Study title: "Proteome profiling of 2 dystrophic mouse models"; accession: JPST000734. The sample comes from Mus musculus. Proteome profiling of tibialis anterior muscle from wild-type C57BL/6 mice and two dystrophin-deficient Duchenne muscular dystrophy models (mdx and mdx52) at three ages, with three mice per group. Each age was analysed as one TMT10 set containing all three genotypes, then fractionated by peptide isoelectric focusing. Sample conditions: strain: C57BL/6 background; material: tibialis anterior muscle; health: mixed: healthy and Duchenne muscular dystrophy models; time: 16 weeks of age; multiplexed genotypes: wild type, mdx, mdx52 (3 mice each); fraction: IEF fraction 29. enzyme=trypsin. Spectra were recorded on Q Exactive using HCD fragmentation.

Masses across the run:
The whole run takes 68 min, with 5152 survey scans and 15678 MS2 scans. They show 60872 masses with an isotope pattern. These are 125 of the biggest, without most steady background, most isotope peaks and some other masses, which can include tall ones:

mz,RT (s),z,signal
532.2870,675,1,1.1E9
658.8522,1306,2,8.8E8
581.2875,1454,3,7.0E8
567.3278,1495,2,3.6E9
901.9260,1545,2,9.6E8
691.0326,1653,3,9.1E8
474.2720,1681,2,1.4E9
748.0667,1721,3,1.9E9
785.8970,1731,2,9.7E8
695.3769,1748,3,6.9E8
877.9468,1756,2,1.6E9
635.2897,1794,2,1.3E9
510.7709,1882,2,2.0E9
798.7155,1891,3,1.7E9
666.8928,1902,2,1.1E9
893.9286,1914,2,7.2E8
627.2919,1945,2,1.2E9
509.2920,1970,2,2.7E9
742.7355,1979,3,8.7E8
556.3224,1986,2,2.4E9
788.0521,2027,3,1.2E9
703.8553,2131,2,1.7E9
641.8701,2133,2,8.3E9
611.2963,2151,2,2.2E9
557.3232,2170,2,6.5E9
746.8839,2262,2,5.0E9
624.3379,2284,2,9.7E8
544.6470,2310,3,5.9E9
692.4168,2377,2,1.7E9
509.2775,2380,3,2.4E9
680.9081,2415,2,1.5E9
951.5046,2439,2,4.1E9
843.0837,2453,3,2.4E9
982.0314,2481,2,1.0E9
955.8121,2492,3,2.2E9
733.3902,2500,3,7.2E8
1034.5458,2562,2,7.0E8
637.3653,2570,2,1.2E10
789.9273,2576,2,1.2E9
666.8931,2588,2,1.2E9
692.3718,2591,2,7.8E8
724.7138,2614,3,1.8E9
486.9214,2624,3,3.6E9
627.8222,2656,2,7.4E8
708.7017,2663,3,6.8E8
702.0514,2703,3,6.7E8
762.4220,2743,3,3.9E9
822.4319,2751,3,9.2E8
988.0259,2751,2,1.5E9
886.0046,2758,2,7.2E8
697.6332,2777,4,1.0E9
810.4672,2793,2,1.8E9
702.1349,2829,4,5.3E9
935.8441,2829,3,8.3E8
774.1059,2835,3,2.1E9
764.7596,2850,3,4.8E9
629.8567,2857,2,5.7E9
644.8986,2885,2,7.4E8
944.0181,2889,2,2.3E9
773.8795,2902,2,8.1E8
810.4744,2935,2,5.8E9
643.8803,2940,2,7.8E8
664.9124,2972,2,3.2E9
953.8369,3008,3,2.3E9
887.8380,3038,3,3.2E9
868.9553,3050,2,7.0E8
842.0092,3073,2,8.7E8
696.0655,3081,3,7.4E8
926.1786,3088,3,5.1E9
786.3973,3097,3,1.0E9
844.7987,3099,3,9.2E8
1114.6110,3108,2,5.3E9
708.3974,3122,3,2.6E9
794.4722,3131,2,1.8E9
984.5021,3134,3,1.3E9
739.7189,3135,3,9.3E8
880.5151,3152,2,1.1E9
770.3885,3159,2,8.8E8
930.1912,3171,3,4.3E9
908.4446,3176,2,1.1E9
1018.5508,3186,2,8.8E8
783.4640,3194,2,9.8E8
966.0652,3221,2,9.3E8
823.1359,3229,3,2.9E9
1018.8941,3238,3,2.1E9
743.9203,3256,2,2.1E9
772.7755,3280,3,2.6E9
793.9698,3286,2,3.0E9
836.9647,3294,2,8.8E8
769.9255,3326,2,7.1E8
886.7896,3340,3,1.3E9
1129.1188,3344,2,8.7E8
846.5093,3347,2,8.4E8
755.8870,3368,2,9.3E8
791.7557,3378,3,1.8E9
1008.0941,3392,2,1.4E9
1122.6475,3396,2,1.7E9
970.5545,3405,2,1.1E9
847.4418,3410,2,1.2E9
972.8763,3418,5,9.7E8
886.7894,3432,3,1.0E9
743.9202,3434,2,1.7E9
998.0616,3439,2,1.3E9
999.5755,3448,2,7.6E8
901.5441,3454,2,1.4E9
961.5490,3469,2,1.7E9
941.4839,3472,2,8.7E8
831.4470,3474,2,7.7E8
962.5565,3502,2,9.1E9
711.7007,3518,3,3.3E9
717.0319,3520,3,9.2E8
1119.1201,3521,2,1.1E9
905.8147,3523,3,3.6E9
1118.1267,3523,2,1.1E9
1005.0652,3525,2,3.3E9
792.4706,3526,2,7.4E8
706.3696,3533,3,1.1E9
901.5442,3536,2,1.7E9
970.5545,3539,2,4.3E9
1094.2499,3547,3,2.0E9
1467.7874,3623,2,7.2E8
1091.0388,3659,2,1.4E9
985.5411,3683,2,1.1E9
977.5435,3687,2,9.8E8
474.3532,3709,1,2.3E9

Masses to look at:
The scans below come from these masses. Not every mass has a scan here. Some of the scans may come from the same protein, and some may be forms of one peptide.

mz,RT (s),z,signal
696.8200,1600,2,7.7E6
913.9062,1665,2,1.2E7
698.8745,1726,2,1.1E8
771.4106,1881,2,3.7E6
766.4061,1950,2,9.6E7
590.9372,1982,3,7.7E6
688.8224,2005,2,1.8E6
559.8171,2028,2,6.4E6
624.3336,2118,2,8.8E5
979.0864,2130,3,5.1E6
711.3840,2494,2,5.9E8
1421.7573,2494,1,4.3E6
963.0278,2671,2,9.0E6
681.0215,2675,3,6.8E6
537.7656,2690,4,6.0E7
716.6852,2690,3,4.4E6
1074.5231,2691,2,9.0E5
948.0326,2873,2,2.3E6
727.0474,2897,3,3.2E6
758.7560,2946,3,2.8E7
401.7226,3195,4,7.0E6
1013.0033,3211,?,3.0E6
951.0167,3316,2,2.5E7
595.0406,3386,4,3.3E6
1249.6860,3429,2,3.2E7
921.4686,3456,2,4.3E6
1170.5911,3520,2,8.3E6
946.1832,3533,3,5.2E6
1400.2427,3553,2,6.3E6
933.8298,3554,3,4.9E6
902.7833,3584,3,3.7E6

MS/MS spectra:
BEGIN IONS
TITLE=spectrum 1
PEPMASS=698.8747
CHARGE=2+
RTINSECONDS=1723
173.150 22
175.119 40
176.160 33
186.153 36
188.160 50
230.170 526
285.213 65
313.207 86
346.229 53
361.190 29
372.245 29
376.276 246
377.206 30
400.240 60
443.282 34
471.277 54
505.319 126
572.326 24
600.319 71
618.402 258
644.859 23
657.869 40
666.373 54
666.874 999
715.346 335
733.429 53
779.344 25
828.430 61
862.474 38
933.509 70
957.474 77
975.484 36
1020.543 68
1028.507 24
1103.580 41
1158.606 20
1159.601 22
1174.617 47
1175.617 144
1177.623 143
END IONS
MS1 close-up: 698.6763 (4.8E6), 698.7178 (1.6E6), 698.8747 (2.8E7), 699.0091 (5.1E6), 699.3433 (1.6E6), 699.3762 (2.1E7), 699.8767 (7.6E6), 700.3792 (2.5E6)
What each peak is: y1 at 376.28, y2 at 505.32, y3 at 618.40, y4 at 733.43, y5 at 862.47, y6 at 933.51, y7 at 1020.54, b1 at 377.21, b5 at 779.34, b2-CH4SO at 400.24, b3-CH4SO at 471.28, b4-CH4SO at 600.32, b5-CH4SO at 715.35, b6-CH4SO at 828.43, b7-CH4SO at 957.47, prec-CH4SO²⁺ at 666.87, intact tag at 230.17
Ranked matches:
1) [+229.1629]-M[+15.9949]SAEDIEK[+229.1629] (confidence 99%)
From: Malignant T-cell-amplified sequence 1 (Mcts1, Q9DB27)

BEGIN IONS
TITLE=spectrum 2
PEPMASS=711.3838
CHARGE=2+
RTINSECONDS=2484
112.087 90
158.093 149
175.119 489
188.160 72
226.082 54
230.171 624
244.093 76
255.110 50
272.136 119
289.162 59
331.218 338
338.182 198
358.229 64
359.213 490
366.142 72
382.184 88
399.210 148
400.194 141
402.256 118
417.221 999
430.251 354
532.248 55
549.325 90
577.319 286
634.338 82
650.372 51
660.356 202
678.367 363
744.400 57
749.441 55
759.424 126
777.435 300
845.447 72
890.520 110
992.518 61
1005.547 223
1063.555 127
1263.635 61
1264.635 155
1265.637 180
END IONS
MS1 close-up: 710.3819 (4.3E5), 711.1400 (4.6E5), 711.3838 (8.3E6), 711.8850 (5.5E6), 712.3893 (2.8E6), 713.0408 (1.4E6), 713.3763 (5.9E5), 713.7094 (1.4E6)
What each peak is: y1 at 175.12, y2 at 289.16, y3 at 417.22, y4 at 532.25, y6 at 744.40, y7 at 845.45, y8 at 992.52, y9 at 1063.56, b1 at 359.21, b2 at 430.25, b3 at 577.32, b4 at 678.37, b5 at 777.44, b6 at 890.52, b7 at 1005.55, y1-NH3 at 158.09, y2-NH3 at 272.14, y3-H2O at 399.21, y3-NH3 at 400.19, b4-H2O at 660.36, b5-H2O at 759.42, a1 at 331.22, a2 at 402.26, a3 at 549.33, a4 at 650.37, a5 at 749.44, int DQ at 244.09, immonium R-NH3 at 112.09, intact tag at 230.17
Ranked matches:
1) [+229.1629]-EAFTVIDQNR (confidence 99%)
From: Myosin regulatory light chain 11 (Myl11, P97457)

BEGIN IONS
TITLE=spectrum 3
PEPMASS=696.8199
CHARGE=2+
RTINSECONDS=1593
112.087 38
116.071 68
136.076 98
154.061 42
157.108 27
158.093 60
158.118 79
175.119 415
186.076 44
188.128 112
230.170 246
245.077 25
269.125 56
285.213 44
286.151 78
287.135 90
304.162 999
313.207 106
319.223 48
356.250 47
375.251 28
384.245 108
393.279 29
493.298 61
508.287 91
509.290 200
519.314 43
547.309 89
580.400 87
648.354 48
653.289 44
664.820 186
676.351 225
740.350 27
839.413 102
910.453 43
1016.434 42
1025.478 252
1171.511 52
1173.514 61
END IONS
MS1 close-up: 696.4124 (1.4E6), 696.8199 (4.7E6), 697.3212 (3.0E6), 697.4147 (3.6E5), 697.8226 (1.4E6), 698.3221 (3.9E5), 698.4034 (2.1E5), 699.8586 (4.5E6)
What each peak is: y1 at 175.12, y2 at 304.16, y5 at 653.29, y8 at 1016.43, b4 at 740.35, y1-H2O at 157.11, y1-NH3 at 158.09, y2-H2O at 286.15, y2-NH3 at 287.14, b2-CH4SO at 384.25, b3-CH4SO at 547.31, b4-CH4SO at 676.35, b5-CH4SO at 839.41, b6-CH4SO at 910.45, b7-CH4SO at 1025.48, prec-CH4SO²⁺ at 664.82, int DE at 245.08, immonium R-NH3 at 112.09, immonium Y at 136.08, intact tag at 230.17
Ranked matches:
1) [+229.1629]-M[+15.9949]AYEYADER (confidence 99%)
From: Small ribosomal subunit protein uS14m (Mrps14, Q9CR88)

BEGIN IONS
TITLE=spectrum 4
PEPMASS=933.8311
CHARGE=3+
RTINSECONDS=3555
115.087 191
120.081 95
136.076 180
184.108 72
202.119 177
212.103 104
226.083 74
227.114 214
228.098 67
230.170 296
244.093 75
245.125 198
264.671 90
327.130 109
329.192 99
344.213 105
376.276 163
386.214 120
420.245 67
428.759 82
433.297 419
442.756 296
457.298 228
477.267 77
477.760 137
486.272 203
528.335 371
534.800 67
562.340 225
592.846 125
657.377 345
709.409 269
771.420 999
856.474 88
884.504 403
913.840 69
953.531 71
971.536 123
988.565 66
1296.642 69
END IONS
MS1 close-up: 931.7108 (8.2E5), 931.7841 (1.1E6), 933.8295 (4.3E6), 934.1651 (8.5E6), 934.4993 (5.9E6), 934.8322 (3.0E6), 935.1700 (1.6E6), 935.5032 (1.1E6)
What each peak is: y1 at 376.28, y2 at 433.30, y3 at 562.34, y4 at 709.41, y5 at 856.47, y9 at 1296.64, b1 at 344.21, b2 at 457.30, b3 at 528.34, b4 at 657.38, b5 at 771.42, b6 at 884.50, b7 at 971.54, b7-H2O at 953.53, int PN-CO at 184.11, int PN at 212.10, int EN-H2O at 226.08, int SR[+0.9840]-H2O at 227.11, int EN at 244.09, int SR[+0.9840] at 245.13, int PND at 327.13, immonium F at 120.08, immonium Y at 136.08, intact tag at 230.17
Ranked matches:
1) [+229.1629]-NLAENISR[+0.9840]VLYPNDNFFEGK[+229.1629] (confidence 99%)
From: Glycogen phosphorylase, muscle form (Pygm, Q9WUB3) (or a close relative)

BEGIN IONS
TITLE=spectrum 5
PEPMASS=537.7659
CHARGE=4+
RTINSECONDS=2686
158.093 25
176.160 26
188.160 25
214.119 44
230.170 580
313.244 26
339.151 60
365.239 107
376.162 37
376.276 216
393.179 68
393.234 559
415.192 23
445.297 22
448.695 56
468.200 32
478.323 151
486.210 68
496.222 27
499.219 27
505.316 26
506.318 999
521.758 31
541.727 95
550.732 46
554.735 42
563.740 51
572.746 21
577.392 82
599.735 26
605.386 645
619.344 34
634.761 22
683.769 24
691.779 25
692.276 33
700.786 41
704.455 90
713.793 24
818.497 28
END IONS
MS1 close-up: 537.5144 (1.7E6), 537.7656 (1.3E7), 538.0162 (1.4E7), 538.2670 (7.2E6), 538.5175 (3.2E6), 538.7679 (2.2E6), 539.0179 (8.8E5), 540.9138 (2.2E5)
What each peak is: y1 at 376.28, y8²⁺ at 572.75, b1 at 393.23, b2 at 506.32, b3 at 605.39, b4 at 704.46, b5 at 818.50, y3-H2O at 619.34, y7-H2O²⁺ at 499.22, y8-H2O²⁺ at 563.74, y11-H2O²⁺ at 713.79, a1 at 365.24, a2 at 478.32, a3 at 577.39, int VN at 214.12, intact tag at 230.17
Ranked matches:
1) [+229.1629]-YLVVNADEGEPGTC[+57.0215]K[+229.1629] + a calcium ion in place of two protons (+37.947 Da) (site open) (confidence 90%)
From: NADH dehydrogenase [ubiquinone] flavoprotein 1, mitochondrial (Ndufv1, Q91YT0)

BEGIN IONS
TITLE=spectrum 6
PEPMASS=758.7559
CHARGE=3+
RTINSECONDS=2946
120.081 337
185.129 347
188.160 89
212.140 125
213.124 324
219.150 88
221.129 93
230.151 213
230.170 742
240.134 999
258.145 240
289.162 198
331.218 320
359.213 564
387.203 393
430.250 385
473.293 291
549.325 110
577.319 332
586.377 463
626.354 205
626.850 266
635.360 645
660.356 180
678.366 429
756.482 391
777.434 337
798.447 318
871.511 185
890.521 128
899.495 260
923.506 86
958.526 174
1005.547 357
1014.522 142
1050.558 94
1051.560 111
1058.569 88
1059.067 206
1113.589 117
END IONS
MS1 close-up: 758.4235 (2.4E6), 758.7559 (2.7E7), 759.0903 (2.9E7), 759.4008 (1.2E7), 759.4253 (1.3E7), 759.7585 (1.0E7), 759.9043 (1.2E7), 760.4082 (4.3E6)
Relative to scan 2, the neutral mass is about 852.49 Da heavier. The peaks in common include scan 2's b1, b2, b3, b4, b5, b6 and b7.
What each peak is: y2 at 473.29, y3 at 586.38, y5 at 756.48, y6 at 871.51, y9²⁺ at 635.36, y15²⁺ at 958.53, b1 at 359.21, b2 at 430.25, b3 at 577.32, b4 at 678.37, b5 at 777.43, b6 at 890.52, b7 at 1005.55, y9-H2O²⁺ at 626.35, y9-NH3²⁺ at 626.85, b4-H2O at 660.36, a1 at 331.22, a3 at 549.33, immonium F at 120.08, intact tag at 230.17
Ranked matches:
1) [+229.1629]-EAFTVIDQNRDGIID[-18.0106]K[+229.1629] (confidence 90%)
From: Myosin regulatory light chain 11 (Myl11, P97457)

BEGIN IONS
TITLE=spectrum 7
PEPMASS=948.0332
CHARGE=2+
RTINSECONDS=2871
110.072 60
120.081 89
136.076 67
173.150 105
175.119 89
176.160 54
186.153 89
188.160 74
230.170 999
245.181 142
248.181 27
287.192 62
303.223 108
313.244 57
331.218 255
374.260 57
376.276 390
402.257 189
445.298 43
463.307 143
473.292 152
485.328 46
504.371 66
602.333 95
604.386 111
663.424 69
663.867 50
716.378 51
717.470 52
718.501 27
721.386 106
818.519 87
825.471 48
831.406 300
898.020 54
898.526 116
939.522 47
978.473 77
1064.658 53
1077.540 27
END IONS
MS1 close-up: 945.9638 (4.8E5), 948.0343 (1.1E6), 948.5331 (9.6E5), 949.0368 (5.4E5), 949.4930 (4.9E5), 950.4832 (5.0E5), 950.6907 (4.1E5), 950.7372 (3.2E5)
What each peak is: y1 at 376.28, y2 at 604.39, y3 at 717.47, y4 at 818.52, y6 at 1064.66, b1 at 331.22, b2 at 402.26, b3 at 473.29, b4 at 602.33, b5 at 716.38, b6 at 831.41, b7 at 978.47, b8 at 1077.54, a1 at 303.22, a2 at 374.26, a3 at 445.30, prec-NH3²⁺ at 939.52, immonium F at 120.08, intact tag at 230.17
Ranked matches:
1) [+229.1629]-TAAENDFVTLK[+100.0160]K[+229.1629] (confidence 90%)
From: Keratin, type II cytoskeletal 2 epidermal (KRT2, P35908, Homo sapiens) (or a close relative), a common contaminant

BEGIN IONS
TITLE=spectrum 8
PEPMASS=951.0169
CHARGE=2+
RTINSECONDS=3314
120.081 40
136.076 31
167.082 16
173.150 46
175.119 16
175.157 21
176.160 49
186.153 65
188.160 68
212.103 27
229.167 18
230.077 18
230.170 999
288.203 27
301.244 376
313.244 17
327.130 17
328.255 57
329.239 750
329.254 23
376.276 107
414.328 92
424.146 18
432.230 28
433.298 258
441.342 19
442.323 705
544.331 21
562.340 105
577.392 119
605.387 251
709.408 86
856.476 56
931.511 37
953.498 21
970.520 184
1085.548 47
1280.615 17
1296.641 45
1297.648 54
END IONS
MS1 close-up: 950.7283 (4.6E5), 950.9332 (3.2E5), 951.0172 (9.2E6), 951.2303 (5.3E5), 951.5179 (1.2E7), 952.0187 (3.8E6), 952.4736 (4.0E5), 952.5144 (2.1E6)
Against scan 4, the neutral mass is about 898.45 Da lighter. Recurring here: that scan's y1, y2, y3, y4, y5 and y9.
What each peak is: y1 at 376.28, y2 at 433.30, y3 at 562.34, y4 at 709.41, y5 at 856.48, y6 at 970.52, y7 at 1085.55, y9 at 1296.64, b1 at 329.24, b2 at 442.32, b3 at 605.39, b6 at 931.51, y3-H2O at 544.33, y6-NH3 at 953.50, a1 at 301.24, a2 at 414.33, a3 at 577.39, int PN at 212.10, int ND at 230.08, int PND at 327.13, immonium F at 120.08, immonium Y at 136.08, intact tag at 230.17, y9 isotope at 1297.65
Ranked matches:
1) [+229.1629]-VLYPNDNFFEGK[+229.1629] (confidence 99%)
From: Glycogen phosphorylase, muscle form (Pygm, Q9WUB3) (or a close relative)

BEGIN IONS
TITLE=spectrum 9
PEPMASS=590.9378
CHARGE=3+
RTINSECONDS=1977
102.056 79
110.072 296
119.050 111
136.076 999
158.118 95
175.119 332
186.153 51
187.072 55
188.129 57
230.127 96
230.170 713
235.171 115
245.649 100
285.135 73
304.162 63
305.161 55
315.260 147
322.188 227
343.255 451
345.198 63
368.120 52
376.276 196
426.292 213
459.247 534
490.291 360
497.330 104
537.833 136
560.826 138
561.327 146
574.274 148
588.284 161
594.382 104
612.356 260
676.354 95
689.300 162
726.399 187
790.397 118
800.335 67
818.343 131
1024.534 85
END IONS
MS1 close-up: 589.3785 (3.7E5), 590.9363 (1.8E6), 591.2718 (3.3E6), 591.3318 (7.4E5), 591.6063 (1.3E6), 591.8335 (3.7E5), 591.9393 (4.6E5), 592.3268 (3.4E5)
What each peak is: y1 at 175.12, y2 at 322.19, y3 at 459.25, y3²⁺ at 230.13, y4 at 574.27, y5 at 689.30, y6 at 818.34, b1 at 343.26, b2 at 490.29, b3 at 561.33, b4 at 676.35, b5 at 790.40, y2-NH3 at 305.16, y6-H2O at 800.34, b2-CH4SO at 426.29, b3-CH4SO at 497.33, b4-CH4SO at 612.36, b5-CH4SO at 726.40, a1 at 315.26, int AD at 187.07, int HF at 285.14, int DDH at 368.12, immonium E at 102.06, immonium H at 110.07, immonium Y at 136.08, intact tag at 230.17
Ranked matches:
1) [+229.1629]-LM[+15.9949]ADNYEDDHFR (confidence 99%)
From: ELKS/Rab6-interacting/CAST family member 1 (Erc1, Q99MI1)

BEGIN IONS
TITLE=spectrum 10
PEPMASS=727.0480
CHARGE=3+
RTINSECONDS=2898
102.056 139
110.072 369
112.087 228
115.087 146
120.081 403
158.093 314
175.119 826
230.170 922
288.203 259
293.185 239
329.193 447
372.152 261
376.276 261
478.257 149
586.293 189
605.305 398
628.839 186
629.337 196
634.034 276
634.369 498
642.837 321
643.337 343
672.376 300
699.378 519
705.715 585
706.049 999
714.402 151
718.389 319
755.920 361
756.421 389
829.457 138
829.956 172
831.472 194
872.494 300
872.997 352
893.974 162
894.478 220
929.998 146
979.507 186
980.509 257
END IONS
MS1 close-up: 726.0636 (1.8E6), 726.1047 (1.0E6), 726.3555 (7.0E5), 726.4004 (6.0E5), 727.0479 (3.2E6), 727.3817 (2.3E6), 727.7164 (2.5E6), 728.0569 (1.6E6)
What each peak is: y1 at 175.12, b5²⁺ at 478.26, b7²⁺ at 586.29, b8²⁺ at 642.84, b9²⁺ at 699.38, b10²⁺ at 755.92, b11²⁺ at 829.46, b12²⁺ at 893.97, y1-NH3 at 158.09, y3-CH4SO at 329.19, y5-CH4SO at 605.31, y6-CH4SO at 718.39, y7-CH4SO at 831.47, prec-CH4SO³⁺ at 705.72, immonium E at 102.06, immonium R-NH3 at 112.09, immonium F at 120.08, intact tag at 230.17, b8²⁺ isotope at 643.34, prec-CH4SO³⁺ isotope at 706.05, b10²⁺ isotope at 756.42, b11²⁺ isotope at 829.96, b12²⁺ isotope at 894.48
Ranked matches:
1) [+229.1629]-DRPK[+100.0160]EESLLLFEAM[+15.9949]R (confidence 55%)
From: Glutamine--tRNA ligase (Qars1, Q8BML9), if the peptide is right

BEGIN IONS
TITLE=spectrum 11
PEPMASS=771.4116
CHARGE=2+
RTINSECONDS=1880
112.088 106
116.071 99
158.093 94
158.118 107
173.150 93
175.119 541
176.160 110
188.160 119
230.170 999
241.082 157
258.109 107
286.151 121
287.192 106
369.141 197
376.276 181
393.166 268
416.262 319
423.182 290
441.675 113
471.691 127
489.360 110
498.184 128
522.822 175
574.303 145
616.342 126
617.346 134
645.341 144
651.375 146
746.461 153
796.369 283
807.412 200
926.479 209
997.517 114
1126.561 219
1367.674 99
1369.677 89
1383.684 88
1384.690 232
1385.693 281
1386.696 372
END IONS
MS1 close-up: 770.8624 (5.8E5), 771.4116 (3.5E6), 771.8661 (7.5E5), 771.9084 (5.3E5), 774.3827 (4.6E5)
What each peak is: y1 at 376.28, y2 at 489.36, y4 at 746.46, b1 at 287.19, b6 at 796.37, intact tag at 230.17
Ranked matches:
1) [+229.1629]-GSSYGN[+0.9840]QELK[+229.1629] (confidence 50%)
From: 1-acyl-sn-glycerol-3-phosphate acyltransferase gamma (Agpat3, Q9D517), if the peptide is right

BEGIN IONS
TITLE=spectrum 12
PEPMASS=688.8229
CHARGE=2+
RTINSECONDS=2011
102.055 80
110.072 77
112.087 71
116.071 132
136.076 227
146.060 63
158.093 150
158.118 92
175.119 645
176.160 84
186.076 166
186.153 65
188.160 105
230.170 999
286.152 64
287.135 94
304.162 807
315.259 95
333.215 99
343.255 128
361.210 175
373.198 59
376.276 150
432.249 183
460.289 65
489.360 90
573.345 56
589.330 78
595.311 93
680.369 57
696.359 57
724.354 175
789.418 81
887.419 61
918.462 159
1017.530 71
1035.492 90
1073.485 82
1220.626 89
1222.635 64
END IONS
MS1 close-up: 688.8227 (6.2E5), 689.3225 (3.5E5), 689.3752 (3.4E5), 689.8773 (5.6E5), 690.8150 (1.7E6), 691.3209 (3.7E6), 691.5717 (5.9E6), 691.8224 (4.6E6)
Compared with scan 3, this peptide measures about 15.99 Da lighter. The peaks in common include that scan's y1 and y2. Shifted by that mass: scan 3's b4 to 724.35.
What each peak is: y1 at 175.12, y2 at 304.16, b1 at 361.21, b2 at 432.25, b3 at 595.31, b4 at 724.35, b5 at 887.42, b7 at 1073.49, y1-NH3 at 158.09, y2-H2O at 286.15, y2-NH3 at 287.14, a1 at 333.22, a4 at 696.36, immonium E at 102.06, immonium R-NH3 at 112.09, immonium Y at 136.08, intact tag at 230.17
Ranked matches:
1) [+229.1629]-MAYEYADER (confidence 99%)
From: Small ribosomal subunit protein uS14m (Mrps14, Q9CR88)
Another precursor seems to contribute: [+229.1629]-ITESEEVVSR [z=2] - y4 at 460.29, b3 at 573.35, y5 at 589.33, b5 at 789.42, b6 at 918.46, b7 at 1017.53, y9 at 1035.49

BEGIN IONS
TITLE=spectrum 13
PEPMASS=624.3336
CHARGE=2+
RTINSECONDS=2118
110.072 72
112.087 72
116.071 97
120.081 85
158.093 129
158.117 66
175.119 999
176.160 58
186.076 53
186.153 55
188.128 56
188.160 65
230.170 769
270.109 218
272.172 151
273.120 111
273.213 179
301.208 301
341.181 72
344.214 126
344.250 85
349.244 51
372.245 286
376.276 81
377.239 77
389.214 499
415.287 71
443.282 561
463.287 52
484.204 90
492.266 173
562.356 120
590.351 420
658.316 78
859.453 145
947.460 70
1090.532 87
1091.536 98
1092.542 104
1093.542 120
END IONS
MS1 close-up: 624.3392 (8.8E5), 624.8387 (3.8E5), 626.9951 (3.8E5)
What each peak is: y1 at 175.12, y3 at 389.21, y6 at 658.32, y9 at 947.46, b1 at 301.21, b2 at 372.25, b3 at 443.28, b4 at 590.35, b7 at 859.45, y1-NH3 at 158.09, y2-NH3 at 273.12, a1 at 273.21, a2 at 344.25, a3 at 415.29, a4 at 562.36, int PGD at 270.11, int PGDVD at 484.20, immonium R-NH3 at 112.09, immonium F at 120.08, intact tag at 230.17
Ranked matches:
1) [+229.1629]-AAAFPGDVDR (confidence 99%)
From: Glycogen phosphorylase, muscle form (Pygm, Q9WUB3)

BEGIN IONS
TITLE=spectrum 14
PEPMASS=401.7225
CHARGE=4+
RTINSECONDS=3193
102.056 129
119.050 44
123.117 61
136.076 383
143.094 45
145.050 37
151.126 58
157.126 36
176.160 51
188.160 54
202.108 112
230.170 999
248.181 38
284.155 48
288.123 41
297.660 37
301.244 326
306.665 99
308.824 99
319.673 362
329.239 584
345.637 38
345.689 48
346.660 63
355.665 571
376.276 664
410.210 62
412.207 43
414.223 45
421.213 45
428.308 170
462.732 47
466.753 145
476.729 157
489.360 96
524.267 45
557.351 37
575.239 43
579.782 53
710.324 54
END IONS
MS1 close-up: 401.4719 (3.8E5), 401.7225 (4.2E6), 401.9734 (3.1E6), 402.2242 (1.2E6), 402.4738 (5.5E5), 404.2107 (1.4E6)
What each peak is: none made
Ranked matches: no peptide assigned

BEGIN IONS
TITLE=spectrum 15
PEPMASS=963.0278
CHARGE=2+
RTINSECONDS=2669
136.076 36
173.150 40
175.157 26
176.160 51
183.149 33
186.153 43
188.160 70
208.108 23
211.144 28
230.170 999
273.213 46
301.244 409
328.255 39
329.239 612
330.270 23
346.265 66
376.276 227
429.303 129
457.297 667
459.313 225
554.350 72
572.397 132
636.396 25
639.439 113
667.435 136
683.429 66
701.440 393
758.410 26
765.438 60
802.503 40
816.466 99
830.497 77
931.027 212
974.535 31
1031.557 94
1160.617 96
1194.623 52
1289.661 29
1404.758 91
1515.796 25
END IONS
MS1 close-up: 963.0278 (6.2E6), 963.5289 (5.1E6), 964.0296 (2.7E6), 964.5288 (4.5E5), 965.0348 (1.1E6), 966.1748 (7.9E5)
What each peak is: y1 at 376.28, y3 at 636.40, y4 at 765.44, b1 at 329.24, b2 at 457.30, b3 at 554.35, b4 at 667.44, b5 at 830.50, b9 at 1160.62, b10 at 1289.66, y2-CH4SO at 459.31, y3-CH4SO at 572.40, y4-CH4SO at 701.44, y5-CH4SO at 816.47, y7-CH4SO at 974.54, y8-CH4SO at 1031.56, y9-CH4SO at 1194.62, y11-CH4SO at 1404.76, a1 at 301.24, a2 at 429.30, a4 at 639.44, a5 at 802.50, prec-CH4SO²⁺ at 931.03, int PI-CO at 183.15, int PI at 211.14, immonium Y at 136.08, intact tag at 230.17
Ranked matches:
1) [+229.1629]-VQPIYGGTN[+0.9840]EIM[+15.9949]K[+229.1629] (confidence 95%)
From: Long-chain specific acyl-CoA dehydrogenase, mitochondrial (Acadl, P51174)

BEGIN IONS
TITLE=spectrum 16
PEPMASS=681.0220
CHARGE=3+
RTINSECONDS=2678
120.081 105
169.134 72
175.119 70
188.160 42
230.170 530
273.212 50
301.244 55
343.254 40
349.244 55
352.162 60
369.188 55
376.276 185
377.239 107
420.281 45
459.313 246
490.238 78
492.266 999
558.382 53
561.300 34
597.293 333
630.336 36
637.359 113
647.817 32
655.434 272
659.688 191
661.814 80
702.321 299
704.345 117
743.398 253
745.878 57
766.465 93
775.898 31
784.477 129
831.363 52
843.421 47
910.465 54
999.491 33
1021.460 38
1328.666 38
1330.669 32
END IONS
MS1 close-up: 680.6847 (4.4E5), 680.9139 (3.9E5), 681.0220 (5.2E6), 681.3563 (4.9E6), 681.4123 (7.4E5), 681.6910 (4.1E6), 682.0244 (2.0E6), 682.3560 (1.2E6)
What each peak is: y1 at 376.28, b1 at 377.24, b2 at 492.27, b4 at 704.35, b8²⁺ at 597.29, b9²⁺ at 661.81, y2-CH4SO at 459.31, y3-CH4SO at 558.38, y4-CH4SO at 655.43, y5-CH4SO at 784.48, b5-NH3 at 843.42, a1 at 349.24, prec-CH4SO³⁺ at 659.69, int PDR at 369.19, int DRFA at 490.24, int PDRFAD at 702.32, immonium F at 120.08, intact tag at 230.17
Ranked matches:
1) [+229.1629]-FDPDRFADEPVM[+15.9949]K[+229.1629] (confidence 99%)
From: Cytochrome P450 20A1 (Cyp20a1, Q8BKE6)

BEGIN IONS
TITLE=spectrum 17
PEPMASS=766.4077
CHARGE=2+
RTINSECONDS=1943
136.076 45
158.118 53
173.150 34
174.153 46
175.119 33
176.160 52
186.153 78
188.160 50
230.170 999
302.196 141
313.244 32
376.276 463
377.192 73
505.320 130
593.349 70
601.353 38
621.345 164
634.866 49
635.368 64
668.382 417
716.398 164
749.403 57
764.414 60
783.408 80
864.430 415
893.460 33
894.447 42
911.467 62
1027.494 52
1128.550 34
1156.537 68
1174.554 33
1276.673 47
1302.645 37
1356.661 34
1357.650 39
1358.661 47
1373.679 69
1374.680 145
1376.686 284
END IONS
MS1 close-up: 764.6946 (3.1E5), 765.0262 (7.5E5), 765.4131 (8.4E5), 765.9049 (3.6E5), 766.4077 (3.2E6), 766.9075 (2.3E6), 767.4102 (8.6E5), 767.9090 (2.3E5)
What each peak is: none made
Ranked matches: unidentified

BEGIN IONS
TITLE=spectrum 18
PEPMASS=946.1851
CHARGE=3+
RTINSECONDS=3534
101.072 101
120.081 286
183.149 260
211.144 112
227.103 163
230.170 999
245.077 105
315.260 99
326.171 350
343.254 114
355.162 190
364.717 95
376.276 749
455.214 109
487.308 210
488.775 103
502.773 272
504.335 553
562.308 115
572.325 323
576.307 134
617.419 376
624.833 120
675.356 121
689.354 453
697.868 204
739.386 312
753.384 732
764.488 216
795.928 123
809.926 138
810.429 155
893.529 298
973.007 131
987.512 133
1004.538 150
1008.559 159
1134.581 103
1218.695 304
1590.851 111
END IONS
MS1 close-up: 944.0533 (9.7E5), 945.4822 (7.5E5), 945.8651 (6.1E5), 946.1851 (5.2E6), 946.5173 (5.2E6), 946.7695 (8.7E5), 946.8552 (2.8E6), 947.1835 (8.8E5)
What each peak is: y1 at 376.28, y2 at 504.34, y3 at 617.42, y4 at 764.49, y5 at 893.53, y6 at 1008.56, y8 at 1218.70, b1 at 343.25, b3 at 572.33, b4²⁺ at 364.72, b6 at 1004.54, b6²⁺ at 502.77, b7²⁺ at 576.31, b8²⁺ at 624.83, b9²⁺ at 689.35, b10²⁺ at 753.38, b11²⁺ at 809.93, y2-NH3 at 487.31, y14-NH3²⁺ at 973.01, b6-NH3 at 987.51, b7-NH3 at 1134.58, a1 at 315.26, int LP-CO at 183.15, int LP at 211.14, int PE at 227.10, int DE at 245.08, int PLD at 326.17, int PEQ at 355.16, int PLDE at 455.21, immonium Q at 101.07, immonium F at 120.08, intact tag at 230.17, b11²⁺ isotope at 810.43
Ranked matches:
1) [+229.1629]-INDRFEFPEQLPLDEFLQK[+229.1629] (confidence 99%)
From: Ubiquitin carboxyl-terminal hydrolase 7 (Usp7, Q6A4J8)

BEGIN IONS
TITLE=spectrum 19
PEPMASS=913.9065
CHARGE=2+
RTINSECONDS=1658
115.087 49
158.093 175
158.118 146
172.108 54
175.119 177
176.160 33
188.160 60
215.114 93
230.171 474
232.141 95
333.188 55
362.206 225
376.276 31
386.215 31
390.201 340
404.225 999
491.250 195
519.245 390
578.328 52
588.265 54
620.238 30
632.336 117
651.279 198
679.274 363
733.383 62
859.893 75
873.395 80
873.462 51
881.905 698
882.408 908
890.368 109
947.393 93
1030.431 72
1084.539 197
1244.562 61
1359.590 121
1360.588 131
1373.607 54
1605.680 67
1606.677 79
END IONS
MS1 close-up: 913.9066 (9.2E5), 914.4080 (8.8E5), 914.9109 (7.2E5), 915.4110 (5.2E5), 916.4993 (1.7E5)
What each peak is: y1 at 175.12, y2 at 232.14, y3 at 333.19, y4 at 404.23, y6 at 632.34, y7 at 733.38, b1 at 390.20, b2 at 519.25, b3 at 679.27, b5 at 890.37, b6 at 947.39, y1-NH3 at 158.09, y2-NH3 at 215.11, y4-H2O at 386.22, y11-CH4SO at 1084.54, y12-CH4SO at 1244.56, y13-CH4SO at 1373.61, b7-CH4SO at 1030.43, b10-CH4SO at 1359.59, a1 at 362.21, a2 at 491.25, a3 at 651.28, prec-CH4SO²⁺ at 881.91, intact tag at 230.17, prec-CH4SO²⁺ isotope at 882.41, b10-CH4SO isotope at 1360.59
Ranked matches:
1) [+229.1629]-C[+57.0215]EC[+57.0215]PNGM[+15.9949]TLDATGR (confidence 99%)
From: Fibrillin-1 (Fbn1, Q61554)

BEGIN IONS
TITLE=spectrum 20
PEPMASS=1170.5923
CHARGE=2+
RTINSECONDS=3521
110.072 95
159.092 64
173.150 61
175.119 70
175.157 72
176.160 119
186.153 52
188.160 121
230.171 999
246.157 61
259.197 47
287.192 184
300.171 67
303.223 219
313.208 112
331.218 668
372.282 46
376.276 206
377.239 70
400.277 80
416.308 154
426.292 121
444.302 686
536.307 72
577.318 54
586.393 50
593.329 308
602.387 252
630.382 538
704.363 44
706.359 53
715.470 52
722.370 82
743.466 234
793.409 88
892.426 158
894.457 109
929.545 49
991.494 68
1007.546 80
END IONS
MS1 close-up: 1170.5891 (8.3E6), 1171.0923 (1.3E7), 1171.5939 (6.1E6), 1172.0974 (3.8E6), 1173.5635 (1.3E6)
What each peak is: y1 at 376.28, y2 at 536.31, y3 at 593.33, y4 at 722.37, y5 at 793.41, y6 at 894.46, y7 at 1007.55, b1 at 331.22, b2 at 444.30, b3 at 630.38, b4 at 743.47, b5 at 929.55, y4-H2O at 704.36, b2-H2O at 426.29, a1 at 303.22, a2 at 416.31, a3 at 602.39, a4 at 715.47, int LW at 300.17, immonium W at 159.09, intact tag at 230.17
Ranked matches:
1) [+229.1629]-TLWLWEC[+57.0215]DITAEGC[+57.0215]K[+229.1629] (confidence 99%)
From: Ribonuclease inhibitor (Rnh1, Q91VI7)

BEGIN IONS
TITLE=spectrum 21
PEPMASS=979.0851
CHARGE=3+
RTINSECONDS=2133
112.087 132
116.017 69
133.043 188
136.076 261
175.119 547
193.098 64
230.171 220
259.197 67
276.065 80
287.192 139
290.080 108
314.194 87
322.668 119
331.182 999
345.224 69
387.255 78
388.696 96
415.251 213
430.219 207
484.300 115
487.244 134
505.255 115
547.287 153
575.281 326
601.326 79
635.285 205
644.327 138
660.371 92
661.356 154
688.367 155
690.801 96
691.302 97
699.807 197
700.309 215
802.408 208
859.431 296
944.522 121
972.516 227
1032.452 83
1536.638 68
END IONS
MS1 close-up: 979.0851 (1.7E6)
What each peak is: y1 at 175.12, y5 at 661.36, y5²⁺ at 331.18, y6²⁺ at 388.70, y11²⁺ at 635.29, y12²⁺ at 699.81, b1 at 287.19, b2 at 415.25, b3 at 575.28, b4 at 688.37, b5 at 802.41, b6 at 859.43, b7 at 972.52, b11 at 1536.64, y2-NH3 at 314.19, y4-NH3 at 484.30, y5-NH3 at 644.33, y5-NH3²⁺ at 322.67, y9-NH3 at 1032.45, y12-H2O²⁺ at 690.80, a1 at 259.20, a2 at 387.26, a3 at 547.29, a4 at 660.37, a7 at 944.52, int C[+57.0215]D at 276.07, int C[+57.0215]E at 290.08, int C[+57.0215]GIR at 487.24, immonium R-NH3 at 112.09, immonium C(cam) at 133.04, immonium Y at 136.08, intact tag at 230.17, y12-H2O²⁺ isotope at 691.30, y12²⁺ isotope at 700.31
Ranked matches:
1) [+229.1629]-GQC[+57.0215]LNGLC[+57.0215]EC[+57.0215]DEGYSGEDC[+57.0215]GIRR via the M+1 peak (confidence 99%)
From: Tenascin XB (Tnxb, A0A5F8MPH8)

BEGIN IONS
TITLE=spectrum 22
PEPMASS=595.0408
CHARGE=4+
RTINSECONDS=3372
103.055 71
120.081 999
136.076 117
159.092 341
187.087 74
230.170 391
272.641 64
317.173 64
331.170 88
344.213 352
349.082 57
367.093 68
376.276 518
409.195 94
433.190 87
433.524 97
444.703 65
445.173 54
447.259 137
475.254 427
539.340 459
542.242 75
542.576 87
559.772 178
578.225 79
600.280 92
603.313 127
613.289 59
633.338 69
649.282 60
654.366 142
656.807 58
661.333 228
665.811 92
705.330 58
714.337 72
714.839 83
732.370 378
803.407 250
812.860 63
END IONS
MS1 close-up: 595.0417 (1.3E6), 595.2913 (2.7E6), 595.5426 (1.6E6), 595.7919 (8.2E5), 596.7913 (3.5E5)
What each peak is: y1 at 376.28, y2 at 539.34, y3 at 654.37, y10²⁺ at 665.81, y11²⁺ at 714.34, b1 at 344.21, b2 at 475.25, b3 at 661.33, b4 at 732.37, b5 at 803.41, y10-H2O²⁺ at 656.81, y11-H2O²⁺ at 705.33, a2 at 447.26, a3 at 633.34, int D[+37.9469]VGG at 367.09, immonium F at 120.08, immonium Y at 136.08, immonium W at 159.09, intact tag at 230.17, y11²⁺ isotope at 714.84
Ranked matches:
1) [+229.1629]-NMWAAFPPDVGGNVDYK[+229.1629], carrying a calcium ion in place of two protons (+37.947 Da) at an undetermined site (confidence 90%)
From: Myosin regulatory light chain 11 (Myl11, P97457)

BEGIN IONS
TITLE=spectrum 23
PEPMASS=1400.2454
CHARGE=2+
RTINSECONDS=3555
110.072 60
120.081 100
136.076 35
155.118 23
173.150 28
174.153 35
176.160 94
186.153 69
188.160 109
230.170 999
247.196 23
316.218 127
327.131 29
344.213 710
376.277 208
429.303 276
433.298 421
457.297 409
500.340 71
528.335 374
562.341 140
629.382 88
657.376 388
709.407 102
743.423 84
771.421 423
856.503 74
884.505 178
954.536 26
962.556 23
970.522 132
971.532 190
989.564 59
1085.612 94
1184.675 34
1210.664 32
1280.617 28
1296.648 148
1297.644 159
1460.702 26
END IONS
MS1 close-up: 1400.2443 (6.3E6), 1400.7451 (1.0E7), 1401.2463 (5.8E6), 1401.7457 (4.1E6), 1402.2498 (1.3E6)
Same neutral mass as scan 4, at another charge and at about the same time. A modification may sit on another residue here, which would move the fragments between the two sites. Shared peaks include scan 4's b4, b5, b6, b7, y1, y2, y3 and y4.
What each peak is: y1 at 376.28, y2 at 433.30, y3 at 562.34, y4 at 709.41, y6 at 970.52, y10 at 1460.70, b1 at 344.21, b2 at 457.30, b3 at 528.34, b4 at 657.38, b5 at 771.42, b6 at 884.51, b7 at 971.53, b11-NH3²⁺ at 743.42, a1 at 316.22, a2 at 429.30, a3 at 500.34, a4 at 629.38, immonium F at 120.08, immonium Y at 136.08, intact tag at 230.17
Ranked matches:
1) [+229.1629]-NLAENISRVLYPN[+0.9840]DNFFEGK[+229.1629] (confidence 75%)
2) [+229.1629]-NLAENISRVLYPNDNFFEGK[+229.1629] via the M+1 peak (confidence 15%)
The extra dalton could be deamidation or an isotope peak.
From: Glycogen phosphorylase, muscle form (Pygm, Q9WUB3) (or a close relative)

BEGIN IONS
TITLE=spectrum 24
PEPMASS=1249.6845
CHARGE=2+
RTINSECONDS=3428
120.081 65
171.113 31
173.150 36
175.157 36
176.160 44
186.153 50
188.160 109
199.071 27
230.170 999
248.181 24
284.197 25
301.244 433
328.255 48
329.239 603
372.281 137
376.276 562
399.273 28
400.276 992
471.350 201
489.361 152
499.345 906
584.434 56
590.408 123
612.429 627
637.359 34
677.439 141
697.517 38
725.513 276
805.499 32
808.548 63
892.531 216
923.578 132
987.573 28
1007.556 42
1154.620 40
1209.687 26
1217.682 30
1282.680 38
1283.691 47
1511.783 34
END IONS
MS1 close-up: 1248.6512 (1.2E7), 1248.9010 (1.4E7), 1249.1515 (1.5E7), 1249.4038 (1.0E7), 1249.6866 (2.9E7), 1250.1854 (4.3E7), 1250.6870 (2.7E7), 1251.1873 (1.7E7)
What each peak is: y1 at 376.28, y2 at 489.36, y3 at 590.41, y4 at 677.44, y5 at 805.50, y6 at 892.53, y7 at 1007.56, y8 at 1154.62, y10 at 1282.68, y12 at 1511.78, b1 at 329.24, b2 at 400.28, b3 at 499.35, b4 at 612.43, b5 at 725.51, b7 at 987.57, b6-CH4SO at 808.55, b7-CH4SO at 923.58, a1 at 301.24, a2 at 372.28, a3 at 471.35, a4 at 584.43, a5 at 697.52, prec-CH4SO²⁺ at 1217.68, int AV at 171.11, int AVL at 284.20, immonium F at 120.08, intact tag at 230.17, y10 isotope at 1283.69
Ranked matches:
1) [+229.1629]-VAVLLM[+15.9949]DTQGAFDSQSTIK[+229.1629] (confidence 99%)
From: Atlastin-2 (Atl2, Q6PA06)

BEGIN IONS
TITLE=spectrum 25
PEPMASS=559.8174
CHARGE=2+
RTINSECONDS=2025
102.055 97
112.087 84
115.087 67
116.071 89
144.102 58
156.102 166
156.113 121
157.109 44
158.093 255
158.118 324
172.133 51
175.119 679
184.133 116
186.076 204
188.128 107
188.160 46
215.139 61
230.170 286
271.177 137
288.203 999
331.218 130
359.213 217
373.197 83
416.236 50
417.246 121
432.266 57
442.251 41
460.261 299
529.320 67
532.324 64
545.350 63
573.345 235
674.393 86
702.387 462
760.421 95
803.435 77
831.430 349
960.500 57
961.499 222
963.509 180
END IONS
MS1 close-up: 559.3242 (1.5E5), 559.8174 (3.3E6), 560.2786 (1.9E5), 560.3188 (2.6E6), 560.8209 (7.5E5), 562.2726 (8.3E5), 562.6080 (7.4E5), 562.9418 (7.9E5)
What each peak is: y1 at 175.12, y2 at 288.20, y3 at 417.25, y6 at 760.42, b1 at 359.21, b2 at 460.26, b3 at 573.35, b4 at 702.39, b5 at 831.43, y1-H2O at 157.11, y1-NH3 at 158.09, y2-NH3 at 271.18, b2-H2O at 442.25, a1 at 331.22, a2 at 432.27, a3 at 545.35, a4 at 674.39, a5 at 803.44, int TI at 215.14, immonium E at 102.06, immonium R-NH3 at 112.09, intact tag at 230.17
Ranked matches:
1) [+229.1629]-ETIEELR (confidence 95%)
From: Protein Hook homolog 3 (Hook3, Q8BUK6)

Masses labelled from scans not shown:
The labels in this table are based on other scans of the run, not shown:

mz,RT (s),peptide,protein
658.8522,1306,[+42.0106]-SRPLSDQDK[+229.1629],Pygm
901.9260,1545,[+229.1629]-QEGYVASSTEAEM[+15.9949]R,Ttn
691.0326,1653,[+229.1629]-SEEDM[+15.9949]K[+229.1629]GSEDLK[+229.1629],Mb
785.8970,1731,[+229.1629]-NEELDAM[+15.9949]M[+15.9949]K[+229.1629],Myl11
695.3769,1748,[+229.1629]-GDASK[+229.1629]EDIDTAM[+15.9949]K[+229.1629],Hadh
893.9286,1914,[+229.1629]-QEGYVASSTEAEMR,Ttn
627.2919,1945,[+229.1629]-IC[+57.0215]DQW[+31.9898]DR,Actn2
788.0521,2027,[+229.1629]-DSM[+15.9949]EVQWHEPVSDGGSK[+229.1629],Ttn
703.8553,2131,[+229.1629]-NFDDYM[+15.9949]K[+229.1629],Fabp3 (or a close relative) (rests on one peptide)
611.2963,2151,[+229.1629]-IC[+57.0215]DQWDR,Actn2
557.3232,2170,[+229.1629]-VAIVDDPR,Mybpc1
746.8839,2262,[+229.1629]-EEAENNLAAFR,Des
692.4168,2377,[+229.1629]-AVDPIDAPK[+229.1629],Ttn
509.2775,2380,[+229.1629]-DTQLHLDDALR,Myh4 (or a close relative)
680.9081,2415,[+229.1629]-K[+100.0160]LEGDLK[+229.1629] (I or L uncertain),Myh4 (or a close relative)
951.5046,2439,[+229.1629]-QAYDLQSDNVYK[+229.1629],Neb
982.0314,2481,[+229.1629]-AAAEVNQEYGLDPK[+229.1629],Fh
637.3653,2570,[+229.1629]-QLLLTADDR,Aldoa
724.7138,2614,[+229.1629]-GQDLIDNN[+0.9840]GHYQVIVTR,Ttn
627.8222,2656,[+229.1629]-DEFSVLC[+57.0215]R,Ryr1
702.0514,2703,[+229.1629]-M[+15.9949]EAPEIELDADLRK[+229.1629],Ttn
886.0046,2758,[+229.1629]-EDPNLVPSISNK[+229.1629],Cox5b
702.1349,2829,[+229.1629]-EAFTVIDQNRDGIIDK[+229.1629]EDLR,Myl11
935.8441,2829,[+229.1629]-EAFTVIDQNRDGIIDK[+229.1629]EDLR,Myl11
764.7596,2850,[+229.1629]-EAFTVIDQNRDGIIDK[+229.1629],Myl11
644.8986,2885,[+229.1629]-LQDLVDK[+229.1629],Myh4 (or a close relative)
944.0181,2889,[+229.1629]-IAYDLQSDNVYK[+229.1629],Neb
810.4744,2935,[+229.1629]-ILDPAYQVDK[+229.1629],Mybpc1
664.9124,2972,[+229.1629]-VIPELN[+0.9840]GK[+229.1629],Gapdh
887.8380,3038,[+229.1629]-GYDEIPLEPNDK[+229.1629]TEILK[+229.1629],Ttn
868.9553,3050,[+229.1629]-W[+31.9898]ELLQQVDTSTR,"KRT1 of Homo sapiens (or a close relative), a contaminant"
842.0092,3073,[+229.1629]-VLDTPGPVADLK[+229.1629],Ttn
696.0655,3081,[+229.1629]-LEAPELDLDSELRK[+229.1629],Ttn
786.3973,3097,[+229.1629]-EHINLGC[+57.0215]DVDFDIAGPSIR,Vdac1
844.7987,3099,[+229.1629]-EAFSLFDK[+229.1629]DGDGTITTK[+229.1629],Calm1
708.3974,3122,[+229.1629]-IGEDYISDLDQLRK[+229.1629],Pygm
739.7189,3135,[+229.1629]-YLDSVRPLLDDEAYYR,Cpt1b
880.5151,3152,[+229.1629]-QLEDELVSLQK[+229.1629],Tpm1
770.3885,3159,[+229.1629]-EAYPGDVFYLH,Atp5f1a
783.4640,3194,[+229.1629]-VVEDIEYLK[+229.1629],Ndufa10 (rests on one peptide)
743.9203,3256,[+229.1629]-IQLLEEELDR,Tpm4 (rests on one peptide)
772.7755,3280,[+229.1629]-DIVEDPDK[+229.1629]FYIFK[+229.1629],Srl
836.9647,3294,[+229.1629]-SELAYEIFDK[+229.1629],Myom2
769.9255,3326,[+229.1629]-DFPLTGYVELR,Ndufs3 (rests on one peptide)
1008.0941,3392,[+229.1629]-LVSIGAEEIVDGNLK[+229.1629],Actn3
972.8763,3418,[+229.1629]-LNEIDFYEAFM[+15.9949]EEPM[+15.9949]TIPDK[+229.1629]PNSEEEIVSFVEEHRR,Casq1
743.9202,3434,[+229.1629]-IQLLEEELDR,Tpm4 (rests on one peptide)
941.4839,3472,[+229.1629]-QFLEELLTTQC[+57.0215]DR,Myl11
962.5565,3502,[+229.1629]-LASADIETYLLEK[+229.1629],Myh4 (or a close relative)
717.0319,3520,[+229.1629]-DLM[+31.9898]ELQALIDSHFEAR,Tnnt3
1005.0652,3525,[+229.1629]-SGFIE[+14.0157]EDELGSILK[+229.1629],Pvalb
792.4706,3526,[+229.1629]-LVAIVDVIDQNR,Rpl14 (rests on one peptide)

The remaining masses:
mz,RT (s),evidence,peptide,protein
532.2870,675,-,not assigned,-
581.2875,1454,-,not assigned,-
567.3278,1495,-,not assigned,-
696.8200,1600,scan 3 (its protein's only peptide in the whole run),[+229.1629]-M[+15.9949]AYEYADER,Mrps14 (rests on one peptide)
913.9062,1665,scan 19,[+229.1629]-C[+57.0215]EC[+57.0215]PNGM[+15.9949]TLDATGR,Fbn1
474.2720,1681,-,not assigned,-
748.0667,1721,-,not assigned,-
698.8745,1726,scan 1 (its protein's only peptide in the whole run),[+229.1629]-M[+15.9949]SAEDIEK[+229.1629],Mcts1 (rests on one peptide)
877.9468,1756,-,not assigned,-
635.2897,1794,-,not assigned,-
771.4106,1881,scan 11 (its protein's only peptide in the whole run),[+229.1629]-GSSYGN[+0.9840]QELK[+229.1629] (only a guess),"Agpat3, if the peptide is right (rests on one peptide)"
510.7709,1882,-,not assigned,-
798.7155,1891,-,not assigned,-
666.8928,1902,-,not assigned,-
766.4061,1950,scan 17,not assigned,-
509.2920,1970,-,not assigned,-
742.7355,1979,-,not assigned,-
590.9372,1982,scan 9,[+229.1629]-LM[+15.9949]ADNYEDDHFR,Erc1
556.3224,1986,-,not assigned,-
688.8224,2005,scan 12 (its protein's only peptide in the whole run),[+229.1629]-MAYEYADER,Mrps14 (rests on one peptide)
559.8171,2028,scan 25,[+229.1629]-ETIEELR,Hook3
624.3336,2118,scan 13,[+229.1629]-AAAFPGDVDR,Pygm
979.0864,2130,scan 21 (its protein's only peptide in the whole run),[+229.1629]-GQC[+57.0215]LNGLC[+57.0215]EC[+57.0215]DEGYSGEDC[+57.0215]GIRR via the M+1 peak,Tnxb (rests on one peptide)
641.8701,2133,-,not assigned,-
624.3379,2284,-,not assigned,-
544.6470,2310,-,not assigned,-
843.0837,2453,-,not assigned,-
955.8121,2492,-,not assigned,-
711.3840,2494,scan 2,[+229.1629]-EAFTVIDQNR,Myl11
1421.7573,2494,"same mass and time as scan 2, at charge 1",[+229.1629]-EAFTVIDQNR,Myl11
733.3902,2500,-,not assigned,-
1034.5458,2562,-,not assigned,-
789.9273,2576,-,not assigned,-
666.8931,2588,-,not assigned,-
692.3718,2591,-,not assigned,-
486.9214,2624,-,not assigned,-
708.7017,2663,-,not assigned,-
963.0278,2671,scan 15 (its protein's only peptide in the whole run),[+229.1629]-VQPIYGGTN[+0.9840]EIM[+15.9949]K[+229.1629],Acadl (rests on one peptide)
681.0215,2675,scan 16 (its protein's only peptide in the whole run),[+229.1629]-FDPDRFADEPVM[+15.9949]K[+229.1629],Cyp20a1 (rests on one peptide)
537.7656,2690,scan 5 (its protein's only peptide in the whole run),"[+229.1629]-YLVVNADEGEPGTC[+57.0215]K[+229.1629] and a calcium ion in place of two protons (+37.947 Da), position not fixed by the fragments",Ndufv1 (rests on one peptide)
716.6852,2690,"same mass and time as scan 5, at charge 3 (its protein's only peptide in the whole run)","[+229.1629]-YLVVNADEGEPGTC[+57.0215]K[+229.1629] plus a calcium ion in place of two protons (+37.947 Da), site not determined",Ndufv1 (rests on one peptide)
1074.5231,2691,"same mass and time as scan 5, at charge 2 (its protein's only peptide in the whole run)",[+229.1629]-YLVVNADEGEPGTC[+57.0215]K[+229.1629] with a calcium ion in place of two protons (+37.947 Da) (unlocalised),Ndufv1 (rests on one peptide)
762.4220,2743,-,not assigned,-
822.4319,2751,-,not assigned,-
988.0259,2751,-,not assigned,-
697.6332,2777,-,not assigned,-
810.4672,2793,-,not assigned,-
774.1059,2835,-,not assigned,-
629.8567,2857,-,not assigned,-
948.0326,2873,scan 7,[+229.1629]-TAAENDFVTLK[+100.0160]K[+229.1629],"KRT2 of Homo sapiens (or a close relative), a contaminant"
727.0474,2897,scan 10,[+229.1629]-DRPK[+100.0160]EESLLLFEAM[+15.9949]R (uncertain),"Qars1, if the peptide is right"
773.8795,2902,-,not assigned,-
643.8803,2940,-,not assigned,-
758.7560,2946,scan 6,[+229.1629]-EAFTVIDQNRDGIID[-18.0106]K[+229.1629],Myl11
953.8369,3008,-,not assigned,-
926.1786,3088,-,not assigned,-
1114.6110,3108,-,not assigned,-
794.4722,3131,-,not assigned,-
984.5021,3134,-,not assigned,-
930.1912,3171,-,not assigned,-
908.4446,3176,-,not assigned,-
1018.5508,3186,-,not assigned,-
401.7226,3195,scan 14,not assigned,-
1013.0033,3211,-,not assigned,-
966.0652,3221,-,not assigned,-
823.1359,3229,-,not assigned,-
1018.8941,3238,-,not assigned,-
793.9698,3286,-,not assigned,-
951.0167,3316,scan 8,[+229.1629]-VLYPNDNFFEGK[+229.1629],Pygm (or a close relative)
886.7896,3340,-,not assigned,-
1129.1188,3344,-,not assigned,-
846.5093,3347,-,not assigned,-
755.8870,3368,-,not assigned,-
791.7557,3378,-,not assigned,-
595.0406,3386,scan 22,"[+229.1629]-NMWAAFPPDVGGNVDYK[+229.1629] plus a calcium ion in place of two protons (+37.947 Da), site not determined",Myl11
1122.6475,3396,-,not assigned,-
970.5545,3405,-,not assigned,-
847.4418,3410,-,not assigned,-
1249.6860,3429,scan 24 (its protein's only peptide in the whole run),[+229.1629]-VAVLLM[+15.9949]DTQGAFDSQSTIK[+229.1629],Atl2 (rests on one peptide)
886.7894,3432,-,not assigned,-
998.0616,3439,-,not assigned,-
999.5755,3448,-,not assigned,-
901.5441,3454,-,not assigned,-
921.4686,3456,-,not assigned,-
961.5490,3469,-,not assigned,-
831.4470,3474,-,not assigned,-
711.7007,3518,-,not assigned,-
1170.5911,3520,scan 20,[+229.1629]-TLWLWEC[+57.0215]DITAEGC[+57.0215]K[+229.1629],Rnh1
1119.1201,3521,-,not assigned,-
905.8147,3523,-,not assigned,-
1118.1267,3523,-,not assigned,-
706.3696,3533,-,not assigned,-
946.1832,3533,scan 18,[+229.1629]-INDRFEFPEQLPLDEFLQK[+229.1629],Usp7
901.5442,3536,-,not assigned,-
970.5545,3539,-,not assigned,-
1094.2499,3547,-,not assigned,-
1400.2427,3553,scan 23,[+229.1629]-NLAENISRVLYPN[+0.9840]DNFFEGK[+229.1629] (uncertain),Pygm (or a close relative)
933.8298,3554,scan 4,[+229.1629]-NLAENISR[+0.9840]VLYPNDNFFEGK[+229.1629],Pygm (or a close relative)
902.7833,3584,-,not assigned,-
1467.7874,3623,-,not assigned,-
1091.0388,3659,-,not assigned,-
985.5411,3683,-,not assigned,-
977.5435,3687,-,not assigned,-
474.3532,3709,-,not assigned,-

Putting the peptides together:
- Scans 2, 6 and 22: 3 peptides of Myosin regulatory light chain 11 (Myl11, P97457). These scans cover residues 32-47 and 138-154 of its 169 residues.
- Scans 4, 8, 13 and 23: 3 peptides of Glycogen phosphorylase, muscle form (Pygm, Q9WUB3). These scans cover residues 271-290 and 416-425 of its 842 residues. 2 of the peptides could also come from a close relative.